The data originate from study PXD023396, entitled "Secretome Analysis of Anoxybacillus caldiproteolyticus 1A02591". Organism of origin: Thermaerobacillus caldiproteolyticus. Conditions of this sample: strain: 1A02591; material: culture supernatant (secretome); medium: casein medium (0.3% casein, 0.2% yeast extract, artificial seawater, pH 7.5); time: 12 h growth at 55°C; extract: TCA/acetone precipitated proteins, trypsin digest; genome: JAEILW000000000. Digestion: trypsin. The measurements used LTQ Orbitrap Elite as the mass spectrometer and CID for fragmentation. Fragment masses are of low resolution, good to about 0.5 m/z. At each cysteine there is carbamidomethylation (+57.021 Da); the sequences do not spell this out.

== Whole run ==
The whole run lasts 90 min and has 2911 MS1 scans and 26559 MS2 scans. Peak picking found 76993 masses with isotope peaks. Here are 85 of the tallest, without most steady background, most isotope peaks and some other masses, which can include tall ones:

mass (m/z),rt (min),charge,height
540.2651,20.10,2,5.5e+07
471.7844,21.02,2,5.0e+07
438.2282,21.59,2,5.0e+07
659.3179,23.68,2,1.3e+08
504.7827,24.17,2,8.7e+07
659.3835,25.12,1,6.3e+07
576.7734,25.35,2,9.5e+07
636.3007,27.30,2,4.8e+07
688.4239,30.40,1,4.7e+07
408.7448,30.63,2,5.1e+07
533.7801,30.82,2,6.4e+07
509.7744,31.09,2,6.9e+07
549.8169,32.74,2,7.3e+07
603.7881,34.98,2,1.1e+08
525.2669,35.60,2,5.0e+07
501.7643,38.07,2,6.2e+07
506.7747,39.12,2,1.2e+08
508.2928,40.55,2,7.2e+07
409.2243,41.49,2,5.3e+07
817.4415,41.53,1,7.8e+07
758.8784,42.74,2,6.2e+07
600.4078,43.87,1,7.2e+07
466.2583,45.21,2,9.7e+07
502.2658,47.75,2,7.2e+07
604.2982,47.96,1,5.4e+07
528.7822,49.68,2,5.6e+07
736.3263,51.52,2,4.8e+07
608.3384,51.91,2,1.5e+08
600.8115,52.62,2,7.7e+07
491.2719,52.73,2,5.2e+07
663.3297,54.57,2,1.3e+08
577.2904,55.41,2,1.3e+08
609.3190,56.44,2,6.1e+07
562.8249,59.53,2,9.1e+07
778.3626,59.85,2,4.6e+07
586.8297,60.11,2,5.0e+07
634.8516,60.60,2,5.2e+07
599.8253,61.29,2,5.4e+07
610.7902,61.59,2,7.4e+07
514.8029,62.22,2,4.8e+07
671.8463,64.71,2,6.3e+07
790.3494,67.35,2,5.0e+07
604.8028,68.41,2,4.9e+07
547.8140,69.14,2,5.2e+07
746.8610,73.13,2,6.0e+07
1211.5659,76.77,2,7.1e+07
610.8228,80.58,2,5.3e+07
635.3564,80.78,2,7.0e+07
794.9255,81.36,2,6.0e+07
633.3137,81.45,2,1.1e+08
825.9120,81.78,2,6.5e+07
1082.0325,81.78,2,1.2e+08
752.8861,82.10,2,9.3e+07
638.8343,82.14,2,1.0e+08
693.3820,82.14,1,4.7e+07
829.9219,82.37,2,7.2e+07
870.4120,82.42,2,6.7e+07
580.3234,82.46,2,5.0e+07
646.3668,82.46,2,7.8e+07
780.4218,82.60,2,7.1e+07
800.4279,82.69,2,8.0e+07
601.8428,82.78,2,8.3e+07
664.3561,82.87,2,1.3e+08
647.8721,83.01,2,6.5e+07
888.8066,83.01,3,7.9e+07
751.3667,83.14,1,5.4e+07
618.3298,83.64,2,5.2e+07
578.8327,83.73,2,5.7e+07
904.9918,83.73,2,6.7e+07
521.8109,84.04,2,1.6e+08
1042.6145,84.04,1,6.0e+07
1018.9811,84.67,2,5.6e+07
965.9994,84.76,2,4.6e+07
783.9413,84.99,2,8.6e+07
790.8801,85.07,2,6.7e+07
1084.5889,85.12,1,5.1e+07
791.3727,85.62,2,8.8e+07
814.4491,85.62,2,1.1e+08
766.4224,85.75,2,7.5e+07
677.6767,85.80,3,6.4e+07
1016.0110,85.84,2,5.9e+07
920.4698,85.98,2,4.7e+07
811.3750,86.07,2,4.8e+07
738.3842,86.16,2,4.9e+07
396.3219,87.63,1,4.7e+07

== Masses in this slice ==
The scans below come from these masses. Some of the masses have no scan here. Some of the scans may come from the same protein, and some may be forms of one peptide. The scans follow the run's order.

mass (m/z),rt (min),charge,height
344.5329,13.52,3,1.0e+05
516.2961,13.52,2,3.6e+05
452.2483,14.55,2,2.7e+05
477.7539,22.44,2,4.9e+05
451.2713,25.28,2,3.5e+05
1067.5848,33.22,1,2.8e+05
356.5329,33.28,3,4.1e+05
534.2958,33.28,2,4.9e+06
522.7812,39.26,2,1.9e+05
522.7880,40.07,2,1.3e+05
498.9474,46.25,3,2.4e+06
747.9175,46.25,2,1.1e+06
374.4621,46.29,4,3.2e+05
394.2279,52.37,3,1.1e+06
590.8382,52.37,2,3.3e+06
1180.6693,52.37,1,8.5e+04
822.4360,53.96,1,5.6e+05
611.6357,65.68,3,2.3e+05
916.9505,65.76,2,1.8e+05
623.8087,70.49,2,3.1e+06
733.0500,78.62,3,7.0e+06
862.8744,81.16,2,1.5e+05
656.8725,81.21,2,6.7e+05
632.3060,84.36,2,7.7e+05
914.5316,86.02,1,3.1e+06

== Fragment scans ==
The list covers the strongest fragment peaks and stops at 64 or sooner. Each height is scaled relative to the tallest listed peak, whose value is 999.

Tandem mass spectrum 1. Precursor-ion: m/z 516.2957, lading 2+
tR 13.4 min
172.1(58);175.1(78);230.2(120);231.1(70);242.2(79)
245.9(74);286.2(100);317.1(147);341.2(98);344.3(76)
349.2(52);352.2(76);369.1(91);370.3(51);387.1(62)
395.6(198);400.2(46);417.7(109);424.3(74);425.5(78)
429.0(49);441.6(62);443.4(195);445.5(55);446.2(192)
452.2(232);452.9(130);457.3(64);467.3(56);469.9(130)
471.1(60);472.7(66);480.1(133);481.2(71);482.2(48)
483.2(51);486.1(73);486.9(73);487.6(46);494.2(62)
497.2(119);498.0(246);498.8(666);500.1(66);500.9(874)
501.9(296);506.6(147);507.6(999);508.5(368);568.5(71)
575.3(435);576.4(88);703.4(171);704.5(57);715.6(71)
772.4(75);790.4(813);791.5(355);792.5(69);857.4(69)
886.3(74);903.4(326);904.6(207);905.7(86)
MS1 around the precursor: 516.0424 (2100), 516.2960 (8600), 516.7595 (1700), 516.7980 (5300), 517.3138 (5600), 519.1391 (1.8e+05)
Possible identities:
1) KLSKEEAAR [0.99]
Protein: Phosphoenolpyruvate-protein phosphotransferase (HNR31_000980, A0A7W0BY37, Thermaerobacillus caldiproteolyticus)
Peak labels: y1 (175.1), y2 (245.9), y3 (317.1), y4 (446.2), y5 (575.3), y6 (703.4), y6++ (352.2), y7 (790.4), y7++ (395.6), y8 (903.4), y8++ (452.2), b2 (242.2), b4 (457.3), b8 (857.4), y7-H2O (772.4), y8-NH3 (886.3), y8-H2O++ (443.4), p-H2O++ (507.6), y5 isotope (576.4), y6 isotope (704.5), y7 isotope (791.5), y8 isotope (904.6)

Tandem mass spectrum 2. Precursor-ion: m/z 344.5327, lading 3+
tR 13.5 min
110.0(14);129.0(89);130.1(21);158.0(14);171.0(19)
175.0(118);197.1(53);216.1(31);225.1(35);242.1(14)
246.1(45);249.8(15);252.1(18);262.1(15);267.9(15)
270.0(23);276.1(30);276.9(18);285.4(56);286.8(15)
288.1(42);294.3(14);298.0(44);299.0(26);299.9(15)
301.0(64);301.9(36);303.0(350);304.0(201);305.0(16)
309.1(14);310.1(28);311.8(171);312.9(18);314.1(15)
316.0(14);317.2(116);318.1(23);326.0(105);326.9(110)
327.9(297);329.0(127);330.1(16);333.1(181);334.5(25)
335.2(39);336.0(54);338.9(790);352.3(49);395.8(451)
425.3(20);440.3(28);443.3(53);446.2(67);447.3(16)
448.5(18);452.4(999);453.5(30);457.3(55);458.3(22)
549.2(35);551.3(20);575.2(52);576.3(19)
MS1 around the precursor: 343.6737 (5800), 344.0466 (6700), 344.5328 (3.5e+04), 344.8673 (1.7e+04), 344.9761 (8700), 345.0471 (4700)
Same neutral mass as scan 1, at another charge and at about the same time. The peaks in common include that scan's y1, y2, y3, y4, y5, y6++, y7++ and y8++.
Possible identities:
1) KLSKEEAAR [0.99]
Protein: Phosphoenolpyruvate-protein phosphotransferase (HNR31_000980, A0A7W0BY37, Thermaerobacillus caldiproteolyticus)
Peak labels: y1 (175.0), y2 (246.1), y3 (317.2), y4 (446.2), y5 (575.2), y5++ (288.1), y6++ (352.3), y7++ (395.8), y8++ (452.4), b4 (457.3), b2-NH3 (225.1), y4 isotope (447.3), b4 isotope (458.3), y5 isotope (576.3)

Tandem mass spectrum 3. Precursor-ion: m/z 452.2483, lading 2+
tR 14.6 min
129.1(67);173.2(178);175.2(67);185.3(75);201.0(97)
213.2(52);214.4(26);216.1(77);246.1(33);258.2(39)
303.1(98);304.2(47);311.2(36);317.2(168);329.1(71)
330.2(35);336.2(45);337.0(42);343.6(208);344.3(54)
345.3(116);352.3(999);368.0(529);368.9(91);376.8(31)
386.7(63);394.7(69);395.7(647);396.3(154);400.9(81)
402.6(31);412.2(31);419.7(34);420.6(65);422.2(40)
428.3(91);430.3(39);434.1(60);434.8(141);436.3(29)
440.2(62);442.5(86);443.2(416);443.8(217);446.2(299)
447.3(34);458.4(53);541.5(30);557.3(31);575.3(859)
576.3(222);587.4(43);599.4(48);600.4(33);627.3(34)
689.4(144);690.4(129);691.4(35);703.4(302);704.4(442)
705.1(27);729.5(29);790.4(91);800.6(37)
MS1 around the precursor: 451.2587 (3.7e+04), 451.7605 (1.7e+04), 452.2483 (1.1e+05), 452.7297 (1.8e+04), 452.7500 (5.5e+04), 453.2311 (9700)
Against scan 2, this peptide measures about 128.09 Da lighter. Shared peaks include that scan's y1, y2, y3, y4, y5, y6++ and y7++.
Possible identities:
1) LSKEEAAR [0.99]
Protein: Phosphoenolpyruvate-protein phosphotransferase (HNR31_000980, A0A7W0BY37, Thermaerobacillus caldiproteolyticus)
Peak labels: y1 (175.2), y2 (246.1), y3 (317.2), y4 (446.2), y5 (575.3), y6 (703.4), y6++ (352.3), y7 (790.4), y7++ (395.7), b2 (201.0), b5 (587.4), b7 (729.5), y4-H2O (428.3), y5-H2O (557.3), b3-H2O (311.2), b4-H2O (440.2), a2 (173.2), a4 (430.3), p-H2O++ (443.2), y4 isotope (447.3), y5 isotope (576.3)

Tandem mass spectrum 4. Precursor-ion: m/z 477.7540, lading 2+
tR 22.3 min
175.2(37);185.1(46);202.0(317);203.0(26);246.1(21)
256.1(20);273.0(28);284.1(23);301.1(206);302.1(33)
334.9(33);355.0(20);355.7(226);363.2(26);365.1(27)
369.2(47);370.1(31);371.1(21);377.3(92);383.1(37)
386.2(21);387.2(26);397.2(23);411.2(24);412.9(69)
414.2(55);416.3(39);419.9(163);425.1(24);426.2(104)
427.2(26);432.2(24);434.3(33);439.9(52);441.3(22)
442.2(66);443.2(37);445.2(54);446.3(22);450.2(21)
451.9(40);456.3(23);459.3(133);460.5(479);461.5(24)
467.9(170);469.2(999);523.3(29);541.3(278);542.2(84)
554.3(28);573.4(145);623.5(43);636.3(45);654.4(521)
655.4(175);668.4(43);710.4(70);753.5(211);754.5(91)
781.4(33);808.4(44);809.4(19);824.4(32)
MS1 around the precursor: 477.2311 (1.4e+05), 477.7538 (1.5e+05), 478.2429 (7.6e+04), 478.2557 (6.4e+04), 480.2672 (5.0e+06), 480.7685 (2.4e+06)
Possible identities:
1) SNVIDAAHK [0.99]
Protein: Phosphoenolpyruvate-protein phosphotransferase (HNR31_000980, A0A7W0BY37, Thermaerobacillus caldiproteolyticus)
Peak labels: y4 (426.2), y5 (541.3), y6 (654.4), y7 (753.5), y7++ (377.3), b2 (202.0), b3 (301.1), b4 (414.2), b8 (808.4), y5-H2O (523.3), y6-H2O (636.3), b2-NH3 (185.1), b4-NH3 (397.2), a4 (386.2), p-H2O++ (469.2), y4 isotope (427.2), y5 isotope (542.2), y6 isotope (655.4), y7 isotope (754.5), b8 isotope (809.4)

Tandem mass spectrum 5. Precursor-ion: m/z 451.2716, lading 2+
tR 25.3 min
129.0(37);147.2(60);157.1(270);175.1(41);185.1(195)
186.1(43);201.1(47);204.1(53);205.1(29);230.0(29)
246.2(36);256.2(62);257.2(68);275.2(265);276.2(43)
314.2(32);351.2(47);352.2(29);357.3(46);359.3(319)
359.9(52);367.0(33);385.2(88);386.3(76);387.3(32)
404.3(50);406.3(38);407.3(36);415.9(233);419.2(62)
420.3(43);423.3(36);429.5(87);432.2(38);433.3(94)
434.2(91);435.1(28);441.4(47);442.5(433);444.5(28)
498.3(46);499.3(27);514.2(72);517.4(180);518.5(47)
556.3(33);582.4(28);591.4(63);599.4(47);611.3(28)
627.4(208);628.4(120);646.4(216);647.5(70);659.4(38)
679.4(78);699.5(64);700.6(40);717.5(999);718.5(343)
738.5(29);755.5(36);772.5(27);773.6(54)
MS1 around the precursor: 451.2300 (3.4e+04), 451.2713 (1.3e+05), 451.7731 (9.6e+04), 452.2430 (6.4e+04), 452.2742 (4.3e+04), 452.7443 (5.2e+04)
Possible identities:
1) ALAEIEKK [0.99]
Protein: Chromosomal replication initiator protein DnaA (dnaA, A0A7W0BY94, Thermaerobacillus caldiproteolyticus)
Peak labels: y1 (147.2), y2 (275.2), y3 (404.3), y4 (517.4), y5 (646.4), y6 (717.5), y6++ (359.3), y7++ (415.9), b2 (185.1), b3 (256.2), b4 (385.2), b5 (498.3), b6 (627.4), b7 (755.5), y2-H2O (257.2), y6-H2O (699.5), b7-NH3 (738.5), a2 (157.1), a4 (357.3), a6 (599.4), p-H2O++ (442.5), y4 isotope (518.5), y5 isotope (647.5), y6 isotope (718.5)

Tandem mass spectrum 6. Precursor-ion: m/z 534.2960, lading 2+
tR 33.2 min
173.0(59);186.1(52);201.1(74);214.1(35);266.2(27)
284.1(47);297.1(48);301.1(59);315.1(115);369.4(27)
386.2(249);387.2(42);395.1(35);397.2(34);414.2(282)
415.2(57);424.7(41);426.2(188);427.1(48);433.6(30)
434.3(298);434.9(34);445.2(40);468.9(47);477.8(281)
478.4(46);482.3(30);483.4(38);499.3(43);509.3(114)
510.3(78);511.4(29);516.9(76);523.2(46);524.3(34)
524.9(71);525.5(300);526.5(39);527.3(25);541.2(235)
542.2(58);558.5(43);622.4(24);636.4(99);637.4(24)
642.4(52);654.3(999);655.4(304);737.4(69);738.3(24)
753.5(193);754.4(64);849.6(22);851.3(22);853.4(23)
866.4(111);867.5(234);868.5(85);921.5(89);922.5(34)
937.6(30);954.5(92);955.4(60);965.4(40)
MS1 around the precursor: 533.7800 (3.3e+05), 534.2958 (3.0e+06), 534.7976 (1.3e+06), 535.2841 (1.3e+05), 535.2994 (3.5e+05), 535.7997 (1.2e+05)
Against scan 4, the neutral mass is about 113.08 Da heavier. The peaks in common include that scan's y4, y5, y6 and y7. Moved by the same mass, divided by the ion's charge: scan 4's b2 to 315.1 (b3 here), b3 to 414.2 (b4 here), b8 to 921.5 (b9 here), y7++ to 434.3 (y8++ here).
Possible identities:
1) ISNVIDAAHK [0.99]
Protein: Phosphoenolpyruvate-protein phosphotransferase (HNR31_000980, A0A7W0BY37, Thermaerobacillus caldiproteolyticus)
Peak labels: y2 (284.1), y4 (426.2), y5 (541.2), y6 (654.3), y7 (753.5), y8 (867.5), y8++ (434.3), y9 (954.5), y9++ (477.8), b2 (201.1), b3 (315.1), b4 (414.2), b6 (642.4), b9 (921.5), y2-H2O (266.2), y5-H2O (523.2), y6-H2O (636.4), b3-H2O (297.1), b4-NH3 (397.2), b5-H2O (509.3), a2 (173.0), a4 (386.2), a5 (499.3), p-H2O++ (525.5), b4 isotope (415.2), y4 isotope (427.1), y5 isotope (542.2), y6 isotope (655.4), y7 isotope (754.4), y8 isotope (868.5), b9 isotope (922.5), y9 isotope (955.4)

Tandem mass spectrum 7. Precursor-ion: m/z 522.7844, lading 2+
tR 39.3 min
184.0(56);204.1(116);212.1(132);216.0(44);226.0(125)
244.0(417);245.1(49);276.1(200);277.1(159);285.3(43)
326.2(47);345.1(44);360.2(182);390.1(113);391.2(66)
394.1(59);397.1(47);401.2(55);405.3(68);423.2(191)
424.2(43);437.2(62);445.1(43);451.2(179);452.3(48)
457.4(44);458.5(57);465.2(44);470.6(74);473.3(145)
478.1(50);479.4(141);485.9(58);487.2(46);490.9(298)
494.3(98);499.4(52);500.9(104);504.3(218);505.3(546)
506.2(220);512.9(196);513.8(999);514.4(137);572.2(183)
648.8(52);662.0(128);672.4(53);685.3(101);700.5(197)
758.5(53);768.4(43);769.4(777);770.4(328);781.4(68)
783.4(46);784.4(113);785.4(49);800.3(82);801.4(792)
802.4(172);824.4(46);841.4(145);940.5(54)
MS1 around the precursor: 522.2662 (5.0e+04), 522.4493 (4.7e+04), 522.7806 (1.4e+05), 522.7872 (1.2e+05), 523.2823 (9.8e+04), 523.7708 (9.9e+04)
Possible identities:
1) NETQVIGVGK [0.90]
Protein: Putative thioesterase (HNR31_001957, A0A7W0C0E4, Thermaerobacillus caldiproteolyticus)
Peak labels: y2 (204.1), y4 (360.2), y5 (473.3), y7 (700.5), y8 (801.4), y8++ (401.2), b2 (244.0), b3 (345.1), b5 (572.2), b6 (685.3), b8 (841.4), y3-H2O (285.3), y8-H2O (783.4), y8-NH3 (784.4), b2-H2O (226.0), b8-NH3 (824.4), a2 (216.0), a4 (445.1), p-H2O++ (513.8), y8-NH3 isotope (785.4), y8 isotope (802.4)

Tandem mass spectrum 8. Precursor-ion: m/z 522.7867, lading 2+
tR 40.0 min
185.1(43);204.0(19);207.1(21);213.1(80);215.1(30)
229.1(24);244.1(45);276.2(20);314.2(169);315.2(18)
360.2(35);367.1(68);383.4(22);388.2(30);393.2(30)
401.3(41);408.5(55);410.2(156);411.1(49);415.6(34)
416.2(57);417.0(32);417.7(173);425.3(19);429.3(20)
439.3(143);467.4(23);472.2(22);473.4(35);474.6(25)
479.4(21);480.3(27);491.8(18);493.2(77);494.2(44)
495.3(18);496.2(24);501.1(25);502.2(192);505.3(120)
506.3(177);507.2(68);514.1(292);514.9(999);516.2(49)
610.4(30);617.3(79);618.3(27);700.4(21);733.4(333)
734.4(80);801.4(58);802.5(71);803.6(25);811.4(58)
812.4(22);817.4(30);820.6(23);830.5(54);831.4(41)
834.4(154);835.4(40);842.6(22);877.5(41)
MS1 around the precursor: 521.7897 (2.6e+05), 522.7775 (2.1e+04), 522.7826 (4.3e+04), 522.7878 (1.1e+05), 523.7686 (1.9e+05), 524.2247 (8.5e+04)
Possible identities: no confident match

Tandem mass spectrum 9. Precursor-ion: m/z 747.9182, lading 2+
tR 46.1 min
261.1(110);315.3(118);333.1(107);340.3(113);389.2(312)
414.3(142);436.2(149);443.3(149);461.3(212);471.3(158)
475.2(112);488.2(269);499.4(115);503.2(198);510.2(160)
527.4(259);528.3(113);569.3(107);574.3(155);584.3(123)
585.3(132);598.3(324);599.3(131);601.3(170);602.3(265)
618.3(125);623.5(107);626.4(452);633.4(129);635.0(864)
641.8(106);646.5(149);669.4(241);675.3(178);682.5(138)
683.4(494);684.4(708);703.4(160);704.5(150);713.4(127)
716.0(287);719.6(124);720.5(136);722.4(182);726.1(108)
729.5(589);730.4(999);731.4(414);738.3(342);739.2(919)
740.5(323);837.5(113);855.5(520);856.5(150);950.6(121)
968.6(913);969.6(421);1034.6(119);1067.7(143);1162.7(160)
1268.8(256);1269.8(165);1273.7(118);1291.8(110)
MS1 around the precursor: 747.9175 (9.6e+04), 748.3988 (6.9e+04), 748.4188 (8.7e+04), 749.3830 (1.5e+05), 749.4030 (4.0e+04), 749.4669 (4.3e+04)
Possible identities:
1) LISNVIDAAHKEGK [0.99]
Protein: Phosphoenolpyruvate-protein phosphotransferase (HNR31_000980, A0A7W0BY37, Thermaerobacillus caldiproteolyticus)
Peak labels: y3 (333.1), y4 (461.3), y5 (598.3), y6 (669.4), y7 (740.5), y8 (855.5), y9 (968.6), y10 (1067.7), y12 (1268.8), y12++ (635.0), b5 (527.4), b10 (1034.6), b11 (1162.7), b12 (1291.8), b12++ (646.5), y4-H2O (443.3), y7-H2O (722.4), y9-H2O (950.6), b6-NH3 (623.5), b12-H2O (1273.7), a5 (499.4), p-H2O++ (739.2), b5 isotope (528.3), y5 isotope (599.3), y8 isotope (856.5), y9 isotope (969.6), y12 isotope (1269.8)

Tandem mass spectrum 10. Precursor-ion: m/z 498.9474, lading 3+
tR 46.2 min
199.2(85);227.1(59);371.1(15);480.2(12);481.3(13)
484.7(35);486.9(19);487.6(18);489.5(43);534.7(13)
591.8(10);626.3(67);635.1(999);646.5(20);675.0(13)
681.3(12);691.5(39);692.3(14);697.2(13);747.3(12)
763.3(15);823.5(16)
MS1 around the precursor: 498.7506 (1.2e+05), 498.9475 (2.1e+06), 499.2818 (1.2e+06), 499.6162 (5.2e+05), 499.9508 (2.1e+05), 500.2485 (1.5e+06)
Possible identities:
1) LISNVIDAAHKEGK [0.99]
Protein: Phosphoenolpyruvate-protein phosphotransferase (HNR31_000980, A0A7W0BY37, Thermaerobacillus caldiproteolyticus)
Peak labels: y9++ (484.7), y12++ (635.1), y13++ (691.5), b2 (227.1), b12++ (646.5), a2 (199.2)

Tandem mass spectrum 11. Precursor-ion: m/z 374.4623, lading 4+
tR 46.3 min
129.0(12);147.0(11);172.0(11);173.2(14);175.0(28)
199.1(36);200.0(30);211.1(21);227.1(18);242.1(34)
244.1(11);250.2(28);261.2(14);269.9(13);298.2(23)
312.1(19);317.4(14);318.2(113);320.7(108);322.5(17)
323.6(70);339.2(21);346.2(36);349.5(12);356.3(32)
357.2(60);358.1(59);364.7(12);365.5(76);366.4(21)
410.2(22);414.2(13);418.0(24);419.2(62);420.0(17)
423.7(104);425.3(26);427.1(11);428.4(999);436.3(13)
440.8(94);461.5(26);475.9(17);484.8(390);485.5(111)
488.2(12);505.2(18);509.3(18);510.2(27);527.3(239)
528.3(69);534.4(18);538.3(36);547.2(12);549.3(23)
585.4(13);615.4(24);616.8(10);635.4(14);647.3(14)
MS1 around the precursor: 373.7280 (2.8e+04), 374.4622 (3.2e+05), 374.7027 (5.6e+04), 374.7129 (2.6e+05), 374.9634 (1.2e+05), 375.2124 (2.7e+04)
Possible identities:
1) LISNVIDAAHKEGK [0.90]
Protein: Phosphoenolpyruvate-protein phosphotransferase (HNR31_000980, A0A7W0BY37, Thermaerobacillus caldiproteolyticus)
Peak labels: y9++ (484.8), y12+++ (423.7), b5 (527.3), b6++ (320.7), b4 or y8++ (428.4), b5 isotope (528.3)

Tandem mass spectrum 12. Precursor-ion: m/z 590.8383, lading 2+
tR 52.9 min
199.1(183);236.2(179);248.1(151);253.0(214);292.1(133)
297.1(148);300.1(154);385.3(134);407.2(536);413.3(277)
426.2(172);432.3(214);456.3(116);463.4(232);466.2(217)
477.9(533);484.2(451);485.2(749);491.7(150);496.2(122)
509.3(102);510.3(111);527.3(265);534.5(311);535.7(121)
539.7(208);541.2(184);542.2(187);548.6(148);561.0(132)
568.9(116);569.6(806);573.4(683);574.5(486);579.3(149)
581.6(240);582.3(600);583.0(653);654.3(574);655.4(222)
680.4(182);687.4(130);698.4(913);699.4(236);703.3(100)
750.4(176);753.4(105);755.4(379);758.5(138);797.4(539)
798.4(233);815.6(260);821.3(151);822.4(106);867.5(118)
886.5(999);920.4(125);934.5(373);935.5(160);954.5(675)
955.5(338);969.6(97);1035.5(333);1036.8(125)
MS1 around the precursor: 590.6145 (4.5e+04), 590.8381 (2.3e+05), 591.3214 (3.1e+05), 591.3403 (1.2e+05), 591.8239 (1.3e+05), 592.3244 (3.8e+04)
Relative to scan 6, the neutral mass is about 113.08 Da heavier. The peaks in common include that scan's y4, y5, y6, y7, y8, y9 and y9++. Shifted by that mass: that scan's b4 to 527.3 (b5 here), b6 to 755.4 (b7 here).
Possible identities:
1) LISNVIDAAHK [0.99]
Protein: Phosphoenolpyruvate-protein phosphotransferase (HNR31_000980, A0A7W0BY37, Thermaerobacillus caldiproteolyticus)
Peak labels: y4 (426.2), y5 (541.2), y6 (654.3), y7 (753.4), y8 (867.5), y9 (954.5), y9++ (477.9), y10++ (534.5), b5 (527.3), b7 (755.4), b5-H2O (509.3), b5-NH3 (510.3), a2 (199.1), p-H2O++ (582.3), y6 isotope (655.4), y9 isotope (955.5)

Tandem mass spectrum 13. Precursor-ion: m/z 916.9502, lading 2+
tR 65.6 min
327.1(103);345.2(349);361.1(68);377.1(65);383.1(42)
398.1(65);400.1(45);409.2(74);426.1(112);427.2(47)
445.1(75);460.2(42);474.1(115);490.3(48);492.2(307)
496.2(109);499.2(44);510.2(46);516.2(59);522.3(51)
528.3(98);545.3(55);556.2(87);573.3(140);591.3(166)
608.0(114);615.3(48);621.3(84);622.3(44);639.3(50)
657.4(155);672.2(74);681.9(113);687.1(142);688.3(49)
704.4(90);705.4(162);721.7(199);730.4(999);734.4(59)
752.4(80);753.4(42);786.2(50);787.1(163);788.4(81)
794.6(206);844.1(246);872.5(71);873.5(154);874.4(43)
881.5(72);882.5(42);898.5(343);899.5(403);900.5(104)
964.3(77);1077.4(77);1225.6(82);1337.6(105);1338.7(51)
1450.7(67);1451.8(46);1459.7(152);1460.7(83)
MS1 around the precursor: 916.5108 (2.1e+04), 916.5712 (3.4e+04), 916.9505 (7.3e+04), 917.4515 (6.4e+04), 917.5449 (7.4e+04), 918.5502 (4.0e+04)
Possible identities:
1) FIIPHNQNEEDLHVQ [0.99]
Protein: Chromosomal replication initiator protein DnaA (dnaA, A0A7W0BY94, Thermaerobacillus caldiproteolyticus)
Peak labels: y3 (383.1), y4 (496.2), y8++ (492.2), y9++ (556.2), y10 (1225.6), y11++ (681.9), y12 (1459.7), y12++ (730.4), y13++ (787.1), b5 (608.0), b8 (964.3), b11 (1337.6), b12 (1450.7), b13++ (794.6), b6-H2O (704.4), b6-NH3 (705.4), y7-H2O++ or b7++ (426.1), b11 isotope (1338.7), b12 isotope (1451.8), y12 isotope (1460.7)

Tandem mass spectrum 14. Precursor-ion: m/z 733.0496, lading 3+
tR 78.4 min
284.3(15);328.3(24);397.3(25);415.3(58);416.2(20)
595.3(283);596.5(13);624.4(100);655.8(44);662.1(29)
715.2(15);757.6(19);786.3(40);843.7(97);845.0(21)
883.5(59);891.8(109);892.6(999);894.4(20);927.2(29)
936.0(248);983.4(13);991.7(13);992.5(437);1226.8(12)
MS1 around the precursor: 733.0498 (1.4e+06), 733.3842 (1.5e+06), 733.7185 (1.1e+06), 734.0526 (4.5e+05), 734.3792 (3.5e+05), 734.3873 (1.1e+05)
Possible identities: unassigned

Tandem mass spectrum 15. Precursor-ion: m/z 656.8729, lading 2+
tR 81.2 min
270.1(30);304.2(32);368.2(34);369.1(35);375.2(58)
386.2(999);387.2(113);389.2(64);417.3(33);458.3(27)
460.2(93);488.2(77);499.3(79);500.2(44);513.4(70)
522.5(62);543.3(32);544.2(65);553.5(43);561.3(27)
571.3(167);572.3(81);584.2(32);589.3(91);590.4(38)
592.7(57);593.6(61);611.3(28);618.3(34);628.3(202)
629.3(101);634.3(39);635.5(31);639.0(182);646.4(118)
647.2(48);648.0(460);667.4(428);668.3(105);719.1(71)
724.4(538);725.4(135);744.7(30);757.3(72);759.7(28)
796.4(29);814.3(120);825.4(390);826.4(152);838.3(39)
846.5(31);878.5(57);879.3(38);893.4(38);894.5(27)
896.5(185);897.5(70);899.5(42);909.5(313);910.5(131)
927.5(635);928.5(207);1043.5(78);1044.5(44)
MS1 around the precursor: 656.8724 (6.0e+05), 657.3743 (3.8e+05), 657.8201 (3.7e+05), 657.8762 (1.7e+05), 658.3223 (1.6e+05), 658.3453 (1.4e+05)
Possible identities:
1) LGVFATGPAIPNR [0.99]
Protein: Glycerol uptake facilitator protein (HNR31_003224, A0A7V9Z9K9, Thermaerobacillus caldiproteolyticus)
Peak labels: y3 (386.2), y4 (499.3), y6 (667.4), y7 (724.4), y8 (825.4), y9 (896.5), y10 (1043.5), b3 (270.1), b4 (417.3), b5 (488.2), b6 (589.3), b7 (646.4), b9 (814.3), b10 (927.5), y3-H2O (368.2), y3-NH3 (369.1), y9-H2O (878.5), b6-H2O (571.3), b7-H2O (628.3), b9-H2O (796.4), b10-H2O (909.5), a4 (389.2), a5 (460.2), a6 (561.3), a10 (899.5), p-H2O++ (648.0), y3 isotope (387.2), b6-H2O isotope (572.3), b6 isotope (590.4), b7-H2O isotope (629.3), b7 isotope (647.2), y6 isotope (668.3), y8 isotope (826.4), y9 isotope (897.5), b10-H2O isotope (910.5), b10 isotope (928.5), y10 isotope (1044.5)

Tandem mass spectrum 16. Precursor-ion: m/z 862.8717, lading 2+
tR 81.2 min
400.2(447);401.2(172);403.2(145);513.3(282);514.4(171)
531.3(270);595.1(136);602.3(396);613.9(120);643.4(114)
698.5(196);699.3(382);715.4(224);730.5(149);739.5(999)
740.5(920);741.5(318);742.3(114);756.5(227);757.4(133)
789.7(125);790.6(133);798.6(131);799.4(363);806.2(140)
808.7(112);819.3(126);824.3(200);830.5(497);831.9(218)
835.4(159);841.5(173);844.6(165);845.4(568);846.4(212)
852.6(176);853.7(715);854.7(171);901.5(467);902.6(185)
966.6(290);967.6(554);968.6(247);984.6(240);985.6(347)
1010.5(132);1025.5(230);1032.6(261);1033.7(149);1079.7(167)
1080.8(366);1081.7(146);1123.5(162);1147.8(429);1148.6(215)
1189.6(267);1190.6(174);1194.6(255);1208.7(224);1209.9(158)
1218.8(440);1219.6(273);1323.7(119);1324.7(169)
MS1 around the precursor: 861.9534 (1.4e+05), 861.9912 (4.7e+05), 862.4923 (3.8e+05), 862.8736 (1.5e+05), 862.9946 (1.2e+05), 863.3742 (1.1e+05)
Possible identities:
1) AGCSMADMADLAQVER [0.99]
Protein: Quinolinate synthase (nadA, A0A7V9Z402, Thermaerobacillus caldiproteolyticus)
Peak labels: y3 (403.2), y4 (531.3), y5 (602.3), y6 (715.4), y7 (830.5), y8 (901.5), y9 (1032.6), y10 (1147.8), y11 (1218.8), b8 (824.3), b10 (1010.5), b11 (1123.5), b12 (1194.6), y4-H2O (513.3), p-H2O++ (853.7), y8 isotope (902.6), y9 isotope (1033.7), y10 isotope (1148.6), y11 isotope (1219.6)

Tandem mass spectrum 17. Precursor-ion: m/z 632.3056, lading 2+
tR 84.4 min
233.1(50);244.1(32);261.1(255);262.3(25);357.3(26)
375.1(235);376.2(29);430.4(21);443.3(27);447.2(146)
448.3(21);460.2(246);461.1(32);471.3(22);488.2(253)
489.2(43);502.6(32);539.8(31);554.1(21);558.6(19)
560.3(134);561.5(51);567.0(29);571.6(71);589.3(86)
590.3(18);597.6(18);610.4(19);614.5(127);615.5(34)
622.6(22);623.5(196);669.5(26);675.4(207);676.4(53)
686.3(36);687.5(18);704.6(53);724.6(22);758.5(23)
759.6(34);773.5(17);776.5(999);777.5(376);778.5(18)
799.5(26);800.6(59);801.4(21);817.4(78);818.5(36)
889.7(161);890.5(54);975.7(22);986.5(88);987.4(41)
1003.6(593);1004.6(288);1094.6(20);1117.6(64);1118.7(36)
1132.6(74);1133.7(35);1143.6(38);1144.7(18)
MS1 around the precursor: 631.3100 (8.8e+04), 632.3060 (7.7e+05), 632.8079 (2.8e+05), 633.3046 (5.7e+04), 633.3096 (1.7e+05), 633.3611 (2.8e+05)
Possible identities:
1) MENITDLWNK [0.99]
Protein: Chromosomal replication initiator protein DnaA (dnaA, A0A7W0BY94, Thermaerobacillus caldiproteolyticus)
Peak labels: y3 (447.2), y4 (560.3), y5 (675.4), y6 (776.5), y8 (1003.6), y9 (1132.6), y9++ (567.0), b3 (375.1), b4 (488.2), b5 (589.3), b7 (817.4), b9 (1117.6), y6-H2O (758.5), b4-NH3 (471.3), b6-H2O (686.3), b7-H2O (799.5), b8-NH3 (986.5), a2 (233.1), a4 (460.2), b2 or y2 (261.1), p-H2O++ (623.5), b3 isotope (376.2), y3 isotope (448.3), b4 isotope (489.2), b5 isotope (590.3), b6-H2O isotope (687.5), y6 isotope (777.5), b7 isotope (818.5), b8-NH3 isotope (987.4), y8 isotope (1004.6), b9 isotope (1118.7), y9 isotope (1133.7)

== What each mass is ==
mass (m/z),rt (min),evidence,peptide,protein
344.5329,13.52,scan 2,KLSKEEAAR,Phosphoenolpyruvate-protein phosphotransferase (A0A7W0BY37)
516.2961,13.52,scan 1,KLSKEEAAR,Phosphoenolpyruvate-protein phosphotransferase (A0A7W0BY37)
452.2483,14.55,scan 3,LSKEEAAR,Phosphoenolpyruvate-protein phosphotransferase (A0A7W0BY37)
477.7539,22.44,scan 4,SNVIDAAHK,Phosphoenolpyruvate-protein phosphotransferase (A0A7W0BY37)
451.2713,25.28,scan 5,ALAEIEKK,dnaA
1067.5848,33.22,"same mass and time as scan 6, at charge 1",ISNVIDAAHK,Phosphoenolpyruvate-protein phosphotransferase (A0A7W0BY37)
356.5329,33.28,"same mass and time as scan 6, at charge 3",ISNVIDAAHK,Phosphoenolpyruvate-protein phosphotransferase (A0A7W0BY37)
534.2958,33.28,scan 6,ISNVIDAAHK,Phosphoenolpyruvate-protein phosphotransferase (A0A7W0BY37)
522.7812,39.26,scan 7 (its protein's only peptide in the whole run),NETQVIGVGK,Putative thioesterase (A0A7W0C0E4) (rests on one peptide)
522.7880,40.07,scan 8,unknown,-
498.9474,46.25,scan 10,LISNVIDAAHKEGK,Phosphoenolpyruvate-protein phosphotransferase (A0A7W0BY37)
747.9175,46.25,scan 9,LISNVIDAAHKEGK,Phosphoenolpyruvate-protein phosphotransferase (A0A7W0BY37)
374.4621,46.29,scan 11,LISNVIDAAHKEGK,Phosphoenolpyruvate-protein phosphotransferase (A0A7W0BY37)
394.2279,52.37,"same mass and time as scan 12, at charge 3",LISNVIDAAHK,Phosphoenolpyruvate-protein phosphotransferase (A0A7W0BY37)
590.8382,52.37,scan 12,LISNVIDAAHK,Phosphoenolpyruvate-protein phosphotransferase (A0A7W0BY37)
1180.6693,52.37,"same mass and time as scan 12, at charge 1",LISNVIDAAHK,Phosphoenolpyruvate-protein phosphotransferase (A0A7W0BY37)
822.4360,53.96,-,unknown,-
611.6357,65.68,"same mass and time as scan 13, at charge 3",FIIPHNQNEEDLHVQ,dnaA
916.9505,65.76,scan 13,FIIPHNQNEEDLHVQ,dnaA
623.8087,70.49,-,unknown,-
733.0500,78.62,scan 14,unknown,-
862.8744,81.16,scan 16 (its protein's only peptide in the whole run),AGCSMADMADLAQVER,nadA (rests on one peptide)
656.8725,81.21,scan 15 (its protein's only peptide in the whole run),LGVFATGPAIPNR,Glycerol uptake facilitator protein (A0A7V9Z9K9) (rests on one peptide)
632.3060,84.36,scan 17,MENITDLWNK,dnaA
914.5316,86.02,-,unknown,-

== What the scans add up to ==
- Scans 1, 2, 3, 4, 6, 9, 10, 11 and 12: 6 peptides of Phosphoenolpyruvate-protein phosphotransferase (HNR31_000980, A0A7W0BY37, Thermaerobacillus caldiproteolyticus). These scans cover residues 485-498 and 540-548 of its 573 residues.
- Scans 5, 13 and 17: 3 peptides of Chromosomal replication initiator protein DnaA (dnaA, A0A7W0BY94, Thermaerobacillus caldiproteolyticus). These scans cover residues 1-18 and 78-92 of its 449 residues.